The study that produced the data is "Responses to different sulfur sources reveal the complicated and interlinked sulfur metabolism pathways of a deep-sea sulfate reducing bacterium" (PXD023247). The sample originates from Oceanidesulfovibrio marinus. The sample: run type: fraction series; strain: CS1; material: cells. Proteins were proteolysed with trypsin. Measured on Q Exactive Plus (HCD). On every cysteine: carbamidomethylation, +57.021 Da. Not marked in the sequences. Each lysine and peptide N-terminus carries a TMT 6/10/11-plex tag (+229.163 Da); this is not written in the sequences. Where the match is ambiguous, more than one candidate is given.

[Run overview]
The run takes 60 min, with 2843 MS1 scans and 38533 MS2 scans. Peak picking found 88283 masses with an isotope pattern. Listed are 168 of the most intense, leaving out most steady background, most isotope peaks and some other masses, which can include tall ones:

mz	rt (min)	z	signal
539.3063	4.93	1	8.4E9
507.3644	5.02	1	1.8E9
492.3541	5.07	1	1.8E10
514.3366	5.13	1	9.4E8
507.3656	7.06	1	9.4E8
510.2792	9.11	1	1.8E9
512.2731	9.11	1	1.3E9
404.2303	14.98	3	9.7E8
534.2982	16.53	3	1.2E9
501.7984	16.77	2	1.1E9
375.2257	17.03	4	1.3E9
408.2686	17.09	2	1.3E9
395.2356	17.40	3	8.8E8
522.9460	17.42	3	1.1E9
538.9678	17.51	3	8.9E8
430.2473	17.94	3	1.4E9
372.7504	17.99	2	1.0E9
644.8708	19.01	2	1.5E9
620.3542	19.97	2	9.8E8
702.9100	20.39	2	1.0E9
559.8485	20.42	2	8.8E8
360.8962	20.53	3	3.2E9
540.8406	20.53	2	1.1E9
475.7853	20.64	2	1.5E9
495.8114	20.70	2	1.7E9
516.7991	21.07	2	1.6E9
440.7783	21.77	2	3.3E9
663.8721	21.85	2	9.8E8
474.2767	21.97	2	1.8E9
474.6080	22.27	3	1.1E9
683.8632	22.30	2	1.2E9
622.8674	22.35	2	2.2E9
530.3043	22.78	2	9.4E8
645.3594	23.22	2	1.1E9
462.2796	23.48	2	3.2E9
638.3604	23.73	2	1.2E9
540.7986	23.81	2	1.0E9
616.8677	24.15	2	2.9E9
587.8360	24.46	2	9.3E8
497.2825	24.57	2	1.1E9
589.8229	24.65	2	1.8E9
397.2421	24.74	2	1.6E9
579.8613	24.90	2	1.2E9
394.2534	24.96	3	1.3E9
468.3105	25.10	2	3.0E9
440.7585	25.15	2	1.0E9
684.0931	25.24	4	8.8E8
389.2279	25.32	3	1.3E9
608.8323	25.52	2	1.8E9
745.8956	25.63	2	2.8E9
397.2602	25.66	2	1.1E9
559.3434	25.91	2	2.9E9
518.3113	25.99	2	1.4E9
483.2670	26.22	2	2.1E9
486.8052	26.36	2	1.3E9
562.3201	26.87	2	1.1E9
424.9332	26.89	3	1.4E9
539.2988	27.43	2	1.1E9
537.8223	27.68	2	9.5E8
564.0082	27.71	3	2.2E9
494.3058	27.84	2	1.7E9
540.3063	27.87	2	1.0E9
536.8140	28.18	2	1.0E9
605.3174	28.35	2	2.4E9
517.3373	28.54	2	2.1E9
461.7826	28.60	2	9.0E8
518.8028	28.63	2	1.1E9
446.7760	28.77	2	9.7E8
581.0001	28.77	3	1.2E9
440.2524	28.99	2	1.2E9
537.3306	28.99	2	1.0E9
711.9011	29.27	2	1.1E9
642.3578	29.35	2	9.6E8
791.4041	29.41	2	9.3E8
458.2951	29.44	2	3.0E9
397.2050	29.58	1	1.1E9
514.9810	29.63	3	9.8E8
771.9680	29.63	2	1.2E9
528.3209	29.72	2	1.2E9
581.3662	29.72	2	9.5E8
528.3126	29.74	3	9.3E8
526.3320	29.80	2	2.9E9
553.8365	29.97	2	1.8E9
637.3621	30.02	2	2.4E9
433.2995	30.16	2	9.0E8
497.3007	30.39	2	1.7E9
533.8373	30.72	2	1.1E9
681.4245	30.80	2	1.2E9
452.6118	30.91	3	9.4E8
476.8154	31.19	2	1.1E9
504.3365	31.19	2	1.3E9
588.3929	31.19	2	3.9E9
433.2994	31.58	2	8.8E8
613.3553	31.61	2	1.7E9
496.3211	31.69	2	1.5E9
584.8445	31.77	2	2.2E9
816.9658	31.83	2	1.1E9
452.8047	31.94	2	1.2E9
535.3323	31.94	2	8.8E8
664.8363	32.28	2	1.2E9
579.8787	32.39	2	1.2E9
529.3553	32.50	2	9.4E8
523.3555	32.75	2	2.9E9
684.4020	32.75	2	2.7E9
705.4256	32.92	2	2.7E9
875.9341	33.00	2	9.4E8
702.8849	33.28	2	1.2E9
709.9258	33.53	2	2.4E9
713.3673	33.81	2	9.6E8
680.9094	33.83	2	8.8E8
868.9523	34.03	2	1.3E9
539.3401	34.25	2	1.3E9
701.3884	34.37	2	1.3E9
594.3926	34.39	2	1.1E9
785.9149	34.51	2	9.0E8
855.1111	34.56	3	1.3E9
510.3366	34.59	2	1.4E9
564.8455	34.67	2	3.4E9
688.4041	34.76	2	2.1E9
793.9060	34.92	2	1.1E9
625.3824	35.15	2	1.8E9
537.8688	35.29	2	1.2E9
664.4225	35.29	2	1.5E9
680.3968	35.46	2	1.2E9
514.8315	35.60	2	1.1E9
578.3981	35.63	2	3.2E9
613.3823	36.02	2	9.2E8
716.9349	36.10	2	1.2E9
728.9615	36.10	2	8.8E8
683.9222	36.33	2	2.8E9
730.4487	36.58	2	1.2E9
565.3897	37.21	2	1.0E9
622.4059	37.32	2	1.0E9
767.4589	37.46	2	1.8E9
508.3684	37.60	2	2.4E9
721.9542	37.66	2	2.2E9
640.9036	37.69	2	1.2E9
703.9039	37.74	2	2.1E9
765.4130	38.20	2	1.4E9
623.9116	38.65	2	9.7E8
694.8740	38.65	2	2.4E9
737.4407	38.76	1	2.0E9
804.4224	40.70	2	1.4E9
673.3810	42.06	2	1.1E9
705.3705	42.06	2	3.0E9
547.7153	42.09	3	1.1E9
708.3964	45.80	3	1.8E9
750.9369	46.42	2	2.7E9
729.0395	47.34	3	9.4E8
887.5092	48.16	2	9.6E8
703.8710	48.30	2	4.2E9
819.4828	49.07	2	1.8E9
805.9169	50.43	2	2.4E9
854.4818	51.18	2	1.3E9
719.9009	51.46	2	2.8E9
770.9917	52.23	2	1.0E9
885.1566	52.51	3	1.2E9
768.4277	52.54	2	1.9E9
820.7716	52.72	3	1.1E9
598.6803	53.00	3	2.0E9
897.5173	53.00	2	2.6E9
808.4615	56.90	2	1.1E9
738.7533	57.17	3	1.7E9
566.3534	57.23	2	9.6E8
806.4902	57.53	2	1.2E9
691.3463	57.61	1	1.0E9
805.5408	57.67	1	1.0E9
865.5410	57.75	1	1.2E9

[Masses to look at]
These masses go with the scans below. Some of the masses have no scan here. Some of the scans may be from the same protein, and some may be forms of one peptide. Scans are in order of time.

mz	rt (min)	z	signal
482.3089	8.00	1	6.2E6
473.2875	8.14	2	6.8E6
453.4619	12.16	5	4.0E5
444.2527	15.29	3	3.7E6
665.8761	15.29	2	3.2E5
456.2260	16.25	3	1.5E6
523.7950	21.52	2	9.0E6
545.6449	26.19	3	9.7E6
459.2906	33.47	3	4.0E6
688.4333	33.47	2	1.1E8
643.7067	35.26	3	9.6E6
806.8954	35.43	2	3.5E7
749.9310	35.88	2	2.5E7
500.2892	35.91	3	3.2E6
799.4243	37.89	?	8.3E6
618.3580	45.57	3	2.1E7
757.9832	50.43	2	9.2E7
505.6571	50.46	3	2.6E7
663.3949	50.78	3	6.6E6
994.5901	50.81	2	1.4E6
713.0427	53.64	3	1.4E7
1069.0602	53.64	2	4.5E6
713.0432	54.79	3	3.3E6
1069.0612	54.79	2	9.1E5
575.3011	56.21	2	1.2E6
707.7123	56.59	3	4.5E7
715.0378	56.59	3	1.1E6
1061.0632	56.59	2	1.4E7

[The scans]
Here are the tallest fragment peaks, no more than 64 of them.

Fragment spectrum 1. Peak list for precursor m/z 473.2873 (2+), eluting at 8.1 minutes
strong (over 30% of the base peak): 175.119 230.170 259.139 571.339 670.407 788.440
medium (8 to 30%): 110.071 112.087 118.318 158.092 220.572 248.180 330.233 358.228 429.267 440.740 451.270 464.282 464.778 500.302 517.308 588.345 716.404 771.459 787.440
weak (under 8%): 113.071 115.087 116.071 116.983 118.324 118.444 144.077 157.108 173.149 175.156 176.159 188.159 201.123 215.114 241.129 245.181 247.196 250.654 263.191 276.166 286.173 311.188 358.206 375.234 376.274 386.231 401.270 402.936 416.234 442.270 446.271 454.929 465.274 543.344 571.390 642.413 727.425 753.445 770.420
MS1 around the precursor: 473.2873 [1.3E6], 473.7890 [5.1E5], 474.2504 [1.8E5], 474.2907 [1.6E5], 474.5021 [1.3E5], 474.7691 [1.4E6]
Top candidate: QAAAVTR
Match confidence: 99%
From: Dihydroorotate dehydrogenase (pyrD, A0ABX6NJV3)
Fragment matches: 112.087 Imm-R-NH3, 157.108 y1-H2O, 158.092 y1-NH3, 175.119 y1, 201.123 int(VT), 230.170 intact tag, 259.139 y2-NH3, 276.166 y2, 330.233 a1, 358.206 y3-NH3, 358.228 b1, 375.234 y3, 401.270 a2, 429.267 b2, 446.271 y4, 464.282 parent-H2O++, 464.778 parent-NH3++, 500.302 b3, 517.308 y5, 543.344 a4, 571.339 b4, 588.345 y6, 642.413 a5, 670.407 b5, 753.445 b6-H2O, 771.459 b6

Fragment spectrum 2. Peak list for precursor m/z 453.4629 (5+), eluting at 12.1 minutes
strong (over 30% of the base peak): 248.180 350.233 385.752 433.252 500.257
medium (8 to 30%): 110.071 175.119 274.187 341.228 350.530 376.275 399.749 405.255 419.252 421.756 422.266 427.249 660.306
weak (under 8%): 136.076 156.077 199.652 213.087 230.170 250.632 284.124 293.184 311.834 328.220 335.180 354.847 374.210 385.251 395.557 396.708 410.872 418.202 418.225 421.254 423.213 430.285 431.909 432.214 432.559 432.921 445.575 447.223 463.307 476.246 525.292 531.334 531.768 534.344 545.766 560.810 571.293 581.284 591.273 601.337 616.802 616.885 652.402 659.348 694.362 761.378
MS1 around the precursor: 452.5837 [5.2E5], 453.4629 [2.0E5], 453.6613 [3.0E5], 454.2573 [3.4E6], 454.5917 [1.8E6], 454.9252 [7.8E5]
Top candidate: no peptide assigned

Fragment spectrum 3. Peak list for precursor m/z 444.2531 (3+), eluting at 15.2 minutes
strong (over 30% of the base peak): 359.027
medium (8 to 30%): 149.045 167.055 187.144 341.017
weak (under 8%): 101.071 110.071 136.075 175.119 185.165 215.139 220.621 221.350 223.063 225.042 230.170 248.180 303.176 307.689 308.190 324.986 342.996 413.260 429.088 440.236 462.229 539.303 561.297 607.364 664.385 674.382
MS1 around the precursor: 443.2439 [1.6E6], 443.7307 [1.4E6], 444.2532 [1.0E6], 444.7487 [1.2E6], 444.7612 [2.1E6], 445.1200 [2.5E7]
Top candidate: LTYGQVHQR
Match confidence: 90%
From: Glycine--tRNA ligase alpha subunit (glyQ, A0ABX6ND82)
Fragment matches: 101.071 Imm-Q, 110.071 Imm-H, 136.075 Imm-Y, 175.119 y1, 220.621 y3++, 230.170 intact tag, 303.176 y2, 440.236 y3, 539.303 y4, 607.364 b3, 664.385 b4

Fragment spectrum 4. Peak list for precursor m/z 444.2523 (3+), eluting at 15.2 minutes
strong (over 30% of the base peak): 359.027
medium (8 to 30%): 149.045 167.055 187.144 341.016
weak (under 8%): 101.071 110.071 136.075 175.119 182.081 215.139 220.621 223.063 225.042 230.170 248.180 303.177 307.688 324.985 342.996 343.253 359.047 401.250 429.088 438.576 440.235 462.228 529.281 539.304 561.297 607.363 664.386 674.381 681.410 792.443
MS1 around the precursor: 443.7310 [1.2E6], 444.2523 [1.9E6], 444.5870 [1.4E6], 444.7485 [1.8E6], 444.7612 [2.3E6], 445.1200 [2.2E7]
The same precursor as scan 3 and at about the same time. Recurring here: scan 3's b3, b4, y1, y2, y3, y3++ and y4.
Top candidate: LTYGQVHQR
Match confidence: 99%
From: Glycine--tRNA ligase alpha subunit (glyQ, A0ABX6ND82)
Fragment matches: 101.071 Imm-Q, 110.071 Imm-H, 136.075 Imm-Y, 175.119 y1, 220.621 y3++, 230.170 intact tag, 303.177 y2, 343.253 b1, 438.576 parent-NH3+++, 440.235 y3, 539.304 y4, 607.363 b3, 664.386 b4, 792.443 b5

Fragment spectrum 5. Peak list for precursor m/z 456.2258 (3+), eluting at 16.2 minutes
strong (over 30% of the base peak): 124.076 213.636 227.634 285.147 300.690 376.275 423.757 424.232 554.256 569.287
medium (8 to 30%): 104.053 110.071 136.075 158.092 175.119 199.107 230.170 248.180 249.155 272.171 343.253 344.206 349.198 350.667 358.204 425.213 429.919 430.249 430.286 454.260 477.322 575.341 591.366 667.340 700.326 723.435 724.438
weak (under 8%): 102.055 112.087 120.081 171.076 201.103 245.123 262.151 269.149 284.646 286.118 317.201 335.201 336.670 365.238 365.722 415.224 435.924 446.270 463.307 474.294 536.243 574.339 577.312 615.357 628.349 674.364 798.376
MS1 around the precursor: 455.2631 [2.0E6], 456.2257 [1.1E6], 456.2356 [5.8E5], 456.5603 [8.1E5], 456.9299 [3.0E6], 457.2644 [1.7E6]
Top candidate: SHDMLEYSR
Match confidence: 99%
From: protein-glutamate O-methyltransferase (E8L03_04350, A0ABX6ND97)
Fragment matches: 102.055 Imm-E, 104.053 Imm-M, 110.071 Imm-H, 112.087 Imm-R-NH3, 136.075 Imm-Y, 158.092 y1-NH3, 175.119 y1, 227.634 b2++, 230.170 intact tag, 245.123 y2-NH3, 262.151 y2, 285.147 b3++, 317.201 b1, 350.667 b4++, 425.213 y3, 454.260 b2, 536.243 y4-H2O, 554.256 y4, 569.287 b3, 667.340 y5, 700.326 b4, 798.376 y6

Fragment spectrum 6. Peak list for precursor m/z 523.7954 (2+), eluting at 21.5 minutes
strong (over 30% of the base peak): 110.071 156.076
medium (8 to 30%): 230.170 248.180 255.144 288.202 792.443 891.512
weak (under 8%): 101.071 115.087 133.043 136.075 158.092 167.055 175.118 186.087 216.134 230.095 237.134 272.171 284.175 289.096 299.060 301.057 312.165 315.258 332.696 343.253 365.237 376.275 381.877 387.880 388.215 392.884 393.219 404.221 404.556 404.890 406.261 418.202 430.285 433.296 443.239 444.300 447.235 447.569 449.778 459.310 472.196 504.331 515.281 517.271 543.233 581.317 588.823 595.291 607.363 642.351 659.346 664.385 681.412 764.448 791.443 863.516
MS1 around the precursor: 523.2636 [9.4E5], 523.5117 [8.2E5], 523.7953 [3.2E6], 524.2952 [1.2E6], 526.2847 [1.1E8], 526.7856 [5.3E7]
Relative to scan 4, the neutral mass is about 284.16 Da lighter. Shared peaks include scan 4's b1, b3, b4 and b5. Moved by the same mass: that scan's y3 to 156.076 (y1 here), y4 to 255.144 (y2 here).
Top candidate: LTYGQVH
Match confidence: 98%
From: Glycine--tRNA ligase alpha subunit (glyQ, A0ABX6ND82)
Fragment matches: 101.071 Imm-Q, 110.071 Imm-H, 136.075 Imm-Y, 156.076 y1, 158.092 int(GQ-CO), 186.087 int(GQ), 230.170 intact tag, 237.134 y2-H2O, 255.144 y2, 315.258 a1, 343.253 b1, 444.300 b2, 515.281 parent-NH3++, 607.363 b3, 664.385 b4, 764.448 a5, 792.443 b5, 863.516 a6, 891.512 b6

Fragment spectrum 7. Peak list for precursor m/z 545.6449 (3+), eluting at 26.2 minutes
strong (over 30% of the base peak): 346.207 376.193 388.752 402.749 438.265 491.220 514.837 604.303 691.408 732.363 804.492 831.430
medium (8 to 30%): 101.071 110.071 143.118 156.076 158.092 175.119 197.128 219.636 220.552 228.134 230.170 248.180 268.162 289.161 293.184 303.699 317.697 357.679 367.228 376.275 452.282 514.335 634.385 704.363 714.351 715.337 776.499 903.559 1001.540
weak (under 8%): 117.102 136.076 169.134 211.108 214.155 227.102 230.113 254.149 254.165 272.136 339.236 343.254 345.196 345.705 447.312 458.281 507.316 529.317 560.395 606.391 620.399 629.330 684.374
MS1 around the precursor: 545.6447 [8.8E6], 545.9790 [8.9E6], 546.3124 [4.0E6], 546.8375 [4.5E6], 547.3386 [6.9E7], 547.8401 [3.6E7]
Top candidate: HAPVGIVQIDSGGR
Match confidence: 99%
From: protein-glutamate O-methyltransferase (E8L03_04350, A0ABX6ND97)
Fragment matches: 101.071 Imm-Q, 110.071 Imm-H, 158.092 y1-NH3, 169.134 int(PV-CO), 175.119 y1, 197.128 int(PV), 219.636 b2++, 228.134 int(VQ), 230.170 intact tag, 254.149 int(PVG), 268.162 b3++, 272.136 y3-NH3, 289.161 y3, 317.697 b4++, 339.236 a1, 346.207 b5++, 357.679 y7-H2O++, 367.228 b1, 376.193 y4, 402.749 b6++, 438.265 b2, 452.282 b7++, 491.220 y5, 604.303 y6, 606.391 a4, 634.385 b4, 691.408 b5, 714.351 y7-H2O, 715.337 y7-NH3, 732.363 y7, 776.499 a6, 804.492 b6, 831.430 y8, 903.559 b7, 1001.540 y10

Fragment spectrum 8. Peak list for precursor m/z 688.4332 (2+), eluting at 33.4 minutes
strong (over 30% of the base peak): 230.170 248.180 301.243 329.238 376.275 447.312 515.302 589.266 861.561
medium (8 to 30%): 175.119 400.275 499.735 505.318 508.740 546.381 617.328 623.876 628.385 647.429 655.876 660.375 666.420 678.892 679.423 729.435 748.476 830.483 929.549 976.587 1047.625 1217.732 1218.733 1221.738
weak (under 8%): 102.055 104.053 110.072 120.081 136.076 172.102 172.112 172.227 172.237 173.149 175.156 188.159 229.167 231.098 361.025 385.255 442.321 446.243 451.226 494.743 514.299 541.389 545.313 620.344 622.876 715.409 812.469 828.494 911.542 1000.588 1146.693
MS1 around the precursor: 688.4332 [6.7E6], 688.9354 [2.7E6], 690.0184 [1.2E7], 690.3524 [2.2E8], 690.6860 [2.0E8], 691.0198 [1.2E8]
Top candidate: VADITTVAK
Match confidence: 99%
From: Dihydroorotate dehydrogenase (pyrD, A0ABX6NJV3)
Fragment matches: 230.170 intact tag, 301.243 a1, 329.238 b1, 376.275 y1, 400.275 b2, 447.312 y2, 515.302 b3, 546.381 y3, 628.385 b4, 647.429 y4, 679.423 parent-H2O++, 729.435 b5, 748.476 y5, 812.469 b6-H2O, 830.483 b6, 861.561 y6, 911.542 b7-H2O, 929.549 b7, 976.587 y7, 1000.588 b8, 1047.625 y8

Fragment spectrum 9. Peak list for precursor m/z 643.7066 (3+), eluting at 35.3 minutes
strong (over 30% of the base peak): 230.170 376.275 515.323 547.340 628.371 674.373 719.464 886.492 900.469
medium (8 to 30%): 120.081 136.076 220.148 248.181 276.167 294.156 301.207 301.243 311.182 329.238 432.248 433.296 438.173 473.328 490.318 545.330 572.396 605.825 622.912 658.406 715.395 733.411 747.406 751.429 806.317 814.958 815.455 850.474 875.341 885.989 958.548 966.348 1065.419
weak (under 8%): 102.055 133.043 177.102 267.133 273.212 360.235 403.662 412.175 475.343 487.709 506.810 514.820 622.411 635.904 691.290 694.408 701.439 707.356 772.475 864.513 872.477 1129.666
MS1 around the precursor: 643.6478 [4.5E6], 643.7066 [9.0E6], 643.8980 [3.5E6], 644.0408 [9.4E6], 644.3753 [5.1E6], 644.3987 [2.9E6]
Top candidate: AMIEPEPGRPFVK
Match confidence: 99%
From: Chemotaxis protein CheX (DQK91_15550, A0A6P1ZDF9)
Fragment matches: 102.055 Imm-E, 120.081 Imm-F, 230.170 intact tag, 273.212 a1, 301.207 b1, 311.182 int(PGR), 360.235 y4++, 376.275 y1, 432.248 b2, 475.343 y2, 506.810 y7-NH3++, 515.323 y7++, 545.330 b3, 605.825 b9++, 622.411 y3, 628.371 y9++, 674.373 b4, 719.464 y4, 814.958 y12++, 815.455 y12++ isotope, 872.477 a6, 900.469 b6

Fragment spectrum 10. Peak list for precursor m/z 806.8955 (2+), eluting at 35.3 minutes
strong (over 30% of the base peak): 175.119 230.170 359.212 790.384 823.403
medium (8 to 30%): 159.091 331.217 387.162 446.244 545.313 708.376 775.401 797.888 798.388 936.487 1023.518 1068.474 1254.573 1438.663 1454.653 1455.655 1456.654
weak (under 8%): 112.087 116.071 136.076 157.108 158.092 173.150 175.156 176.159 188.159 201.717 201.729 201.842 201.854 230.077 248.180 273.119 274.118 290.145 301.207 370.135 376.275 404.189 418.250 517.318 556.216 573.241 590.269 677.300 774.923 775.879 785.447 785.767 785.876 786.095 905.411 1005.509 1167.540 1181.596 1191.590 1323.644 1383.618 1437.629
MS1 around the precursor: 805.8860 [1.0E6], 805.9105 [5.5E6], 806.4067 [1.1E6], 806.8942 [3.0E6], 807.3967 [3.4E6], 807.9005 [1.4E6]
Top candidate: ESVYDLSWNDR
Match confidence: 99%
From: Glycine--tRNA ligase alpha subunit (glyQ, A0ABX6ND82)
Fragment matches: 112.087 Imm-R-NH3, 136.076 Imm-Y, 157.108 y1-H2O, 158.092 y1-NH3, 159.091 Imm-W, 175.119 y1, 230.077 int(ND), 230.170 intact tag, 273.119 y2-NH3, 274.118 int(SW), 290.145 y2, 331.217 a1, 359.212 b1, 387.162 y3-NH3, 404.189 y3, 418.250 a2, 446.244 b2, 517.318 a3, 545.313 b3, 573.241 y4-NH3, 590.269 y4, 677.300 y5, 708.376 b4, 790.384 y6, 797.888 parent-H2O++, 798.388 parent-NH3++, 823.403 b5, 905.411 y7, 936.487 b6, 1005.509 b7-H2O, 1023.518 b7, 1068.474 y8, 1167.540 y9, 1191.590 b8-H2O, 1254.573 y10, 1323.644 b9, 1438.663 b10

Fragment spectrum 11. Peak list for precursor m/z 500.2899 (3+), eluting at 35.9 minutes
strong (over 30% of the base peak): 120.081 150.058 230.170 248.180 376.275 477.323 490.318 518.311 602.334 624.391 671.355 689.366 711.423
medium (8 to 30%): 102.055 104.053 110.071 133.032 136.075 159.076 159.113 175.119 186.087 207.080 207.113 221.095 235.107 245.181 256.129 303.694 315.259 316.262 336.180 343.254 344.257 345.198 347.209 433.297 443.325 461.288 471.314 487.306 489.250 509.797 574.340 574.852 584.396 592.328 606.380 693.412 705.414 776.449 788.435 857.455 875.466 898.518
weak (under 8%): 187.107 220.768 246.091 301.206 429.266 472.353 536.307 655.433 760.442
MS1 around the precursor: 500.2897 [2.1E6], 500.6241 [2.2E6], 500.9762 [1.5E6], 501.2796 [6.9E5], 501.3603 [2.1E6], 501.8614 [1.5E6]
Top candidate: N(deam)GSISVSFTK
Match confidence: 99%
From: Chemotaxis protein CheX (DQK91_15550, A0A6P1ZDF9)
Fragment matches: 120.081 Imm-F, 159.113 int(SV-CO), 187.107 int(SV), 207.113 int(SF-CO), 230.170 intact tag, 235.107 int(SF), 303.694 y3-H2O++, 345.198 b1, 347.209 y4-H2O++, 376.275 y1, 477.323 y2, 489.250 b3, 574.340 a4, 602.334 b4, 606.380 y3-H2O, 624.391 y3, 671.355 b5-H2O, 689.366 b5, 693.412 y4-H2O, 711.423 y4, 760.442 a6, 788.435 b6, 857.455 b7-H2O, 875.466 b7

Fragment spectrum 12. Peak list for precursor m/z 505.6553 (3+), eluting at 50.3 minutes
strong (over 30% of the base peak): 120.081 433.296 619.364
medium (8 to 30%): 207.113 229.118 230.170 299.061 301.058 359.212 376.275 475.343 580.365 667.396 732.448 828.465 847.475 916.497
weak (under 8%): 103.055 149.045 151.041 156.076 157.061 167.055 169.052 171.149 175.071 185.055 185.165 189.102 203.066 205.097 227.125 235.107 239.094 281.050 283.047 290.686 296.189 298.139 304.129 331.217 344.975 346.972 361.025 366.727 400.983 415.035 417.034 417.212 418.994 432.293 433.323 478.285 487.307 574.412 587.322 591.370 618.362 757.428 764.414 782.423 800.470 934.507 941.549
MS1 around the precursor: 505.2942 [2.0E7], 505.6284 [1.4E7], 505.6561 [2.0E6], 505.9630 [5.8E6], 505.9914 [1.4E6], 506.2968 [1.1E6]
Top candidate: LEDLGAIVVK
Match confidence: 90%
From: Dihydroorotate dehydrogenase (pyrD, A0ABX6NJV3)
Fragment matches: 230.170 intact tag, 376.275 y1, 475.343 y2, 574.412 y3, 587.322 b3, 757.428 b5, 800.470 a6, 828.465 b6, 941.549 b7
Apparently also in the isolation window: EFILDSFGK, charge 3, m/z 505.29; its peaks: 433.296 y2, 580.365 y3, 619.364 b3, 667.396 y4, 732.448 b4, 782.423 y5, 847.475 b5, 934.507 b6

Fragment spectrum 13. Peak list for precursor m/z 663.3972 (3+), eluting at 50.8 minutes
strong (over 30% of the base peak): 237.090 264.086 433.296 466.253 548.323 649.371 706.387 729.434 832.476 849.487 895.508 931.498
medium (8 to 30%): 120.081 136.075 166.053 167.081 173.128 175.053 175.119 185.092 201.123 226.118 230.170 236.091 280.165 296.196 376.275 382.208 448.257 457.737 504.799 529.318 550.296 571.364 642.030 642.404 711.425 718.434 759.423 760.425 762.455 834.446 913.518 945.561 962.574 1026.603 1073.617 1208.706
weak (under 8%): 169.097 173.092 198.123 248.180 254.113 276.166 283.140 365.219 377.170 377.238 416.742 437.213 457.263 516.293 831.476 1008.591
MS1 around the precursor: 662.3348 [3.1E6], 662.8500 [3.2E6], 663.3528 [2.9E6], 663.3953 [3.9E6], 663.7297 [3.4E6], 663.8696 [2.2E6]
Top candidate: AVELSPSIISITDGK
Match confidence: 99%
From: protein-glutamate O-methyltransferase (E8L03_04350, A0ABX6ND97)
Fragment matches: 167.081 int(SP-H2O), 173.128 int(LS-CO), 185.092 int(SP), 201.123 int(LS), 230.170 intact tag, 376.275 y1, 433.296 y2, 529.318 b3, 548.323 y3, 642.404 b4, 649.371 y4, 711.425 b5-H2O, 729.434 b5, 762.455 y5, 831.476 y6-H2O, 849.487 y6, 895.508 b7-H2O, 913.518 b7, 962.574 y7, 1008.591 b8-H2O, 1026.603 b8, 1208.706 b10-H2O

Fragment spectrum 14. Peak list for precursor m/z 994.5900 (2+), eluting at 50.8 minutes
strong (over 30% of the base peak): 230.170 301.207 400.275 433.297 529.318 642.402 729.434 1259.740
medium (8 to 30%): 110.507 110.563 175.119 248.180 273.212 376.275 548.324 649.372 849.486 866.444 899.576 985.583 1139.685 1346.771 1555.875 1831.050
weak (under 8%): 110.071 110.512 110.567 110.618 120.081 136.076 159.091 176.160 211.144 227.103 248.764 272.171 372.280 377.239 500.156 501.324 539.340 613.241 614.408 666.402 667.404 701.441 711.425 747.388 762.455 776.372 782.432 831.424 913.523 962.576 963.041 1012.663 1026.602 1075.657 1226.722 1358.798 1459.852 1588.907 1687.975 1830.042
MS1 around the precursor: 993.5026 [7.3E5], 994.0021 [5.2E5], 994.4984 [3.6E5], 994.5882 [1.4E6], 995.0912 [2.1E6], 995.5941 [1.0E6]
The same neutral mass as scan 13, at another charge and at about the same time. The peaks in common include that scan's b8, y1, y2, y3, y4, y5, y6 and y7.
Top candidate: AVELSPSIISITDGK
Match confidence: 99%
From: protein-glutamate O-methyltransferase (E8L03_04350, A0ABX6ND97)
Fragment matches: 230.170 intact tag, 273.212 a1, 301.207 b1, 372.280 a2, 376.275 y1, 400.275 b2, 433.297 y2, 501.324 a3, 529.318 b3, 548.324 y3, 614.408 a4, 642.402 b4, 649.372 y4, 701.441 a5, 711.425 b5-H2O, 729.434 b5, 762.455 y5, 849.486 y6, 913.523 b7, 962.576 y7, 985.583 parent-H2O++, 1026.602 b8, 1075.657 y8, 1139.685 b9, 1226.722 b10, 1259.740 y10, 1346.771 y11, 1459.852 y12, 1555.875 b13, 1588.907 y13, 1687.975 y14

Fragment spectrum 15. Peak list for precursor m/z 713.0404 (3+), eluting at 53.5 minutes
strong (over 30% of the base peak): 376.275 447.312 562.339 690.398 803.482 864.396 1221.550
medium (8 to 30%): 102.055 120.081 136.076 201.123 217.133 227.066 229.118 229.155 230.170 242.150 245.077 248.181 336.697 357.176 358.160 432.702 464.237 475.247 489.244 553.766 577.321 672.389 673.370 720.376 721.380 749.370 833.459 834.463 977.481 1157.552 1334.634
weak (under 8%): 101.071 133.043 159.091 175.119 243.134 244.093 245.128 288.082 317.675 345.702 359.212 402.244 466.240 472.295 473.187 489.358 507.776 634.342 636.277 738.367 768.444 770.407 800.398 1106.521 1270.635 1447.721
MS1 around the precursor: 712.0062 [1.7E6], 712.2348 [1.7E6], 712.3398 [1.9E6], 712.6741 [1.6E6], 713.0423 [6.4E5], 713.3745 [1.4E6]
Top candidate: SM(ox)LGDDIEDILQDAK
Match confidence: 99%
From: Chemotaxis protein CheX (DQK91_15550, A0A6P1ZDF9)
Fragment matches: 101.071 Imm-Q, 102.055 Imm-E, 201.123 int(DI-CO), 227.066 int(ED-H2O), 229.118 int(DI), 230.170 intact tag, 242.150 int(LQ), 243.134 int(IE), 244.093 int(QD), 245.077 int(ED), 288.082 int(GDD), 336.697 y4-H2O++, 345.702 y4++, 357.176 int(LQD), 358.160 int(DIE), 376.275 y1, 402.244 y5++, 447.312 y2, 464.237 b2, 473.187 int(DDIE), 562.339 y3, 577.321 b3, 634.342 b4, 672.389 y4-H2O, 673.370 y4-NH3, 690.398 y4, 721.380 a5, 749.370 b5, 800.398 b6-CH4SO, 803.482 y5, 864.396 b6, 977.481 b7, 1106.521 b8, 1157.552 b9-CH4SO, 1221.550 b9, 1270.635 b10-CH4SO, 1334.634 b10, 1447.721 b11

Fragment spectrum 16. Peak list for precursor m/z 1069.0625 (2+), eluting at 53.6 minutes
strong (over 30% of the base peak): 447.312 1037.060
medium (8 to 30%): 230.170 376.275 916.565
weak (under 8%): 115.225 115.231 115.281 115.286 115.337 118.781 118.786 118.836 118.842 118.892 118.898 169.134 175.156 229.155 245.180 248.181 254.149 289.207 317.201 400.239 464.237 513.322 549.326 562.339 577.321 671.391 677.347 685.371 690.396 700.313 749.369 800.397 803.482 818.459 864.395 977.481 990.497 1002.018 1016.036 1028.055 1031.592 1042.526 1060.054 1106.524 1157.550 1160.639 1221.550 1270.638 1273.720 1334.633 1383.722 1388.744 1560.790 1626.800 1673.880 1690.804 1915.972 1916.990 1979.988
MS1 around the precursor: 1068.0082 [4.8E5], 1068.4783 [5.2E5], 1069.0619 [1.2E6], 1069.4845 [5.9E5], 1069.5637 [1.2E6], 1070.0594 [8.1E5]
Same neutral mass as scan 15, at another charge and at about the same time. Recurring here: that scan's b8, b9, b10, y1, y2, y3, y4 and y5.
Top candidate: SM(ox)LGDDIEDILQDAK
Match confidence: 99%
From: Chemotaxis protein CheX (DQK91_15550, A0A6P1ZDF9)
Fragment matches: 230.170 intact tag, 289.207 a1, 317.201 b1, 376.275 y1, 400.239 b2-CH4SO, 447.312 y2, 464.237 b2, 513.322 b3-CH4SO, 549.326 a3, 562.339 y3, 577.321 b3, 685.371 b5-CH4SO, 690.396 y4, 749.369 b5, 800.397 b6-CH4SO, 803.482 y5, 864.395 b6, 916.565 y6, 977.481 b7, 1031.592 y7, 1037.060 parent-CH4SO++, 1042.526 b8-CH4SO, 1060.054 parent-H2O++, 1106.524 b8, 1157.550 b9-CH4SO, 1160.639 y8, 1221.550 b9, 1270.638 b10-CH4SO, 1273.720 y9, 1334.633 b10, 1383.722 b11-CH4SO, 1388.744 y10, 1560.790 y12, 1626.800 b13-CH4SO, 1673.880 y13, 1690.804 b13

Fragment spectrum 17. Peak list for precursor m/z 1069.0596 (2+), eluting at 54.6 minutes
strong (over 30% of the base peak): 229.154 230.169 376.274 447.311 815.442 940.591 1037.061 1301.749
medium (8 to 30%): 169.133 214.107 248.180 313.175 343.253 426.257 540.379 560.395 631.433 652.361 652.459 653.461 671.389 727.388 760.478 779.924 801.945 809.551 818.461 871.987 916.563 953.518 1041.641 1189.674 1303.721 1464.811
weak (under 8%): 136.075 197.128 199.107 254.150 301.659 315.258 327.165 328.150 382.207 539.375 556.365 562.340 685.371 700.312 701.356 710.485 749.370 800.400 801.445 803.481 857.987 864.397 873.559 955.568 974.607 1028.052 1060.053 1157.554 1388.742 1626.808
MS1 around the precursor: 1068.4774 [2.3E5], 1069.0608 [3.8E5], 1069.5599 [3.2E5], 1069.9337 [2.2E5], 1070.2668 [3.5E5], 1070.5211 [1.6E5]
Same neutral mass as scan 15, in a different charge state. Recurring here: scan 15's b5, b6, y1, y2, y3 and y5.
Top candidate: SM(ox)LGDDIEDILQDAK
Match confidence: 90%
From: Chemotaxis protein CheX (DQK91_15550, A0A6P1ZDF9)
Fragment matches: 230.169 intact tag, 376.274 y1, 447.311 y2, 562.340 y3, 685.371 b5-CH4SO, 749.370 b5, 800.400 b6-CH4SO, 803.481 y5, 864.397 b6, 916.563 y6, 1037.061 parent-CH4SO++, 1060.053 parent-H2O++, 1157.554 b9-CH4SO, 1388.742 y10, 1626.808 b13-CH4SO

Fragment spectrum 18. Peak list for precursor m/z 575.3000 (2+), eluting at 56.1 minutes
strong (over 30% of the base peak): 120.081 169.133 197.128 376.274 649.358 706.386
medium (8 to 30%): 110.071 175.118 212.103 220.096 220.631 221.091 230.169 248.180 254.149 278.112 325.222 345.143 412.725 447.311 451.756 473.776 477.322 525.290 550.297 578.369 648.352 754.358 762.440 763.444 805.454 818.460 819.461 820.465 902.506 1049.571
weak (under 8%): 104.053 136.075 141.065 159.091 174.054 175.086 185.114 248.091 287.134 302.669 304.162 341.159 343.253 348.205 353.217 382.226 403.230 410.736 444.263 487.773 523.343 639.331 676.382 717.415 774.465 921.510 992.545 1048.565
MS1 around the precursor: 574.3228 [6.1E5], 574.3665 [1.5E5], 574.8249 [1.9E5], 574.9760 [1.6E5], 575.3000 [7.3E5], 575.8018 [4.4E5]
Top candidate: no peptide assigned

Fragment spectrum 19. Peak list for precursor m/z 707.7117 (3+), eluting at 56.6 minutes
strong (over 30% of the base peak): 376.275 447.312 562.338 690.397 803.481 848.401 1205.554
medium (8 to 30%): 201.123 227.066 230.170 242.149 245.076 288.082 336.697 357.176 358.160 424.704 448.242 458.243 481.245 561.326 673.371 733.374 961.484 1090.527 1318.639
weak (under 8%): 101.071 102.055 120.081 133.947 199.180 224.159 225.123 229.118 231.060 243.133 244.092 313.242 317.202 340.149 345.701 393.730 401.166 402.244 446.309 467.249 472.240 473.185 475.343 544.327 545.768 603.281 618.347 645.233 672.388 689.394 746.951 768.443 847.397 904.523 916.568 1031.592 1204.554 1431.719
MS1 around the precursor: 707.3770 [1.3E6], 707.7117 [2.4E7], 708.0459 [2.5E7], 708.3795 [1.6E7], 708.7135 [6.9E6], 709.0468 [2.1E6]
Relative to scan 15, this peptide measures about 15.99 Da lighter. The peaks in common include that scan's y1, y2, y3, y4, y4++, y5 and y5++. Shifted by that mass: that scan's b2 to 448.242, b3 to 561.326, b4 to 618.347, b5 to 733.374, b6 to 848.401.
Top candidate: SMLGDDIEDILQDAK
Match confidence: 99%
From: Chemotaxis protein CheX (DQK91_15550, A0A6P1ZDF9)
Fragment matches: 101.071 Imm-Q, 102.055 Imm-E, 201.123 int(DI-CO), 224.159 y2++, 225.123 int(IE-H2O), 227.066 int(ED-H2O), 229.118 int(DI), 230.170 intact tag, 231.060 int(DD), 242.149 int(LQ), 243.133 int(IE), 244.092 int(QD), 245.076 int(ED), 288.082 int(GDD), 317.202 b1, 336.697 y4-H2O++, 340.149 int(DIE-H2O), 345.701 y4++, 357.176 int(LQD), 358.160 int(DIE), 376.275 y1, 393.730 y5-NH3++, 401.166 int(LGDD), 402.244 y5++, 447.312 y2, 448.242 b2, 473.185 int(DDIE), 544.327 y3-H2O, 561.326 b3, 562.338 y3, 618.347 b4, 672.388 y4-H2O, 673.371 y4-NH3, 690.397 y4, 733.374 b5, 803.481 y5, 848.401 b6, 916.568 y6, 961.484 b7, 1031.592 y7, 1090.527 b8, 1205.554 b9, 1318.639 b10, 1431.719 b11

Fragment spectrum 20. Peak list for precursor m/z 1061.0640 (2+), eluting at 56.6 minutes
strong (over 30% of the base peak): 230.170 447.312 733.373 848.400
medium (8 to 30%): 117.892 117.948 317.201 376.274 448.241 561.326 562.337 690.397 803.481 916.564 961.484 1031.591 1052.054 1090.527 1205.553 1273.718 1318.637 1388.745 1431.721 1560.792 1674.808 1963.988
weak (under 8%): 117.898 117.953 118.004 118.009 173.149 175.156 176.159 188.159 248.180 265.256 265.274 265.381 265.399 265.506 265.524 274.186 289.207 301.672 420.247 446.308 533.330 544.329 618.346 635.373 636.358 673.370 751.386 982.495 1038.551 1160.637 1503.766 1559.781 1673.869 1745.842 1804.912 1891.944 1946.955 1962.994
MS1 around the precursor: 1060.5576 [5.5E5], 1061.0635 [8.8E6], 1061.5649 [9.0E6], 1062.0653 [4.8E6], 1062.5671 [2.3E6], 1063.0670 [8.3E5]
The same neutral mass as scan 19, at another charge and at about the same time. The peaks in common include that scan's b11, y1, y2, y3, y4, y5, y6 and y7.
Top candidate: SMLGDDIEDILQDAK
Match confidence: 99%
From: Chemotaxis protein CheX (DQK91_15550, A0A6P1ZDF9)
Fragment matches: 230.170 intact tag, 289.207 a1, 317.201 b1, 376.274 y1, 420.247 a2, 447.312 y2, 448.241 b2, 533.330 a3, 544.329 y3-H2O, 561.326 b3, 562.337 y3, 618.346 b4, 673.370 y4-NH3, 690.397 y4, 733.373 b5, 803.481 y5, 848.400 b6, 916.564 y6, 961.484 b7, 1031.591 y7, 1052.054 parent-H2O++, 1090.527 b8, 1160.637 y8, 1205.553 b9, 1273.718 y9, 1318.637 b10, 1388.745 y10, 1431.721 b11, 1503.766 y11, 1559.781 b12, 1560.792 y12, 1673.869 y13, 1674.808 b13, 1745.842 b14, 1804.912 y14

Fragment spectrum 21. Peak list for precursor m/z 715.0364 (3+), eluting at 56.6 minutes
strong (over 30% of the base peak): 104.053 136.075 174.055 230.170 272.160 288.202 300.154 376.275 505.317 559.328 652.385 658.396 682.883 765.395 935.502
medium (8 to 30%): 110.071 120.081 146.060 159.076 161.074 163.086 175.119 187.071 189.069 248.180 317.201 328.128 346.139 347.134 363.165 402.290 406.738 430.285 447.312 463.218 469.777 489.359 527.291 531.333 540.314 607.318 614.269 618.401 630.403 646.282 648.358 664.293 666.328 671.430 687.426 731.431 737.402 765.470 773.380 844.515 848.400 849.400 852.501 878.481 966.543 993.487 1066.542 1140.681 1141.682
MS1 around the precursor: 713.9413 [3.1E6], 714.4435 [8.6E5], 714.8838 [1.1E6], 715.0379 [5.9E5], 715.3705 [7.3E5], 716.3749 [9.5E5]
Top candidate: unidentified

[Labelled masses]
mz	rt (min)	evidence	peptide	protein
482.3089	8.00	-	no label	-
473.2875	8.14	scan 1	QAAAVTR	pyrD
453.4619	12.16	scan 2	no label	-
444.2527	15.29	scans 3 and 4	LTYGQVHQR	glyQ
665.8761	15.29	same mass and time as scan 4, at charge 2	LTYGQVHQR	glyQ
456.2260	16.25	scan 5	SHDMLEYSR	protein-glutamate O-methyltransferase (A0ABX6ND97)
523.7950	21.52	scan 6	LTYGQVH	glyQ
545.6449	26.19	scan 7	HAPVGIVQIDSGGR	protein-glutamate O-methyltransferase (A0ABX6ND97)
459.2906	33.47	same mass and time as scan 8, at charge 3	VADITTVAK	pyrD
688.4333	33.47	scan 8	VADITTVAK	pyrD
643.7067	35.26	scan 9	AMIEPEPGRPFVK	Chemotaxis protein CheX (A0A6P1ZDF9)
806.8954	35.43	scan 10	ESVYDLSWNDR	glyQ
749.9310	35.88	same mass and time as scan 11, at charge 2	N(deam)GSISVSFTK	Chemotaxis protein CheX (A0A6P1ZDF9)
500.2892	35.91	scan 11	N(deam)GSISVSFTK	Chemotaxis protein CheX (A0A6P1ZDF9)
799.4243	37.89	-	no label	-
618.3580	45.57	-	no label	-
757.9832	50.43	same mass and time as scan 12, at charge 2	LEDLGAIVVK	pyrD
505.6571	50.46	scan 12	LEDLGAIVVK	pyrD
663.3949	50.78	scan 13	AVELSPSIISITDGK	protein-glutamate O-methyltransferase (A0ABX6ND97)
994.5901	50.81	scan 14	AVELSPSIISITDGK	protein-glutamate O-methyltransferase (A0ABX6ND97)
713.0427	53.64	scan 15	SM(ox)LGDDIEDILQDAK	Chemotaxis protein CheX (A0A6P1ZDF9)
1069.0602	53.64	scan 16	SM(ox)LGDDIEDILQDAK	Chemotaxis protein CheX (A0A6P1ZDF9)
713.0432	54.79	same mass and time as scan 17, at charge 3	SM(ox)LGDDIEDILQDAK	Chemotaxis protein CheX (A0A6P1ZDF9)
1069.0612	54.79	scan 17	SM(ox)LGDDIEDILQDAK	Chemotaxis protein CheX (A0A6P1ZDF9)
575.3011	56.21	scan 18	no label	-
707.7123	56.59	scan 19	SMLGDDIEDILQDAK	Chemotaxis protein CheX (A0A6P1ZDF9)
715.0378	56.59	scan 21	no label	-
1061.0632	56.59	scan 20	SMLGDDIEDILQDAK	Chemotaxis protein CheX (A0A6P1ZDF9)

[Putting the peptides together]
- Scans 1, 8 and 12: 3 peptides of Dihydroorotate dehydrogenase (pyrD, A0ABX6NJV3). These scans cover residues 43-52, 153-159 and 178-186 of its 311 residues.
- Scans 3, 4, 6 and 10: 3 peptides of Glycine--tRNA ligase alpha subunit (glyQ, A0ABX6ND82). These scans cover residues 172-191 of its 293 residues.
- Scans 5, 7, 13 and 14: 3 peptides of protein-glutamate O-methyltransferase (E8L03_04350, A0ABX6ND97). These scans cover residues 883-897, 995-1003 and 1143-1156 of its 1257 residues.
- Scans 9, 11, 15, 16, 17, 19 and 20: 3 peptides of Chemotaxis protein CheX (DQK91_15550, A0A6P1ZDF9). These scans cover residues 25-37, 57-66 and 75-89 of its 156 residues.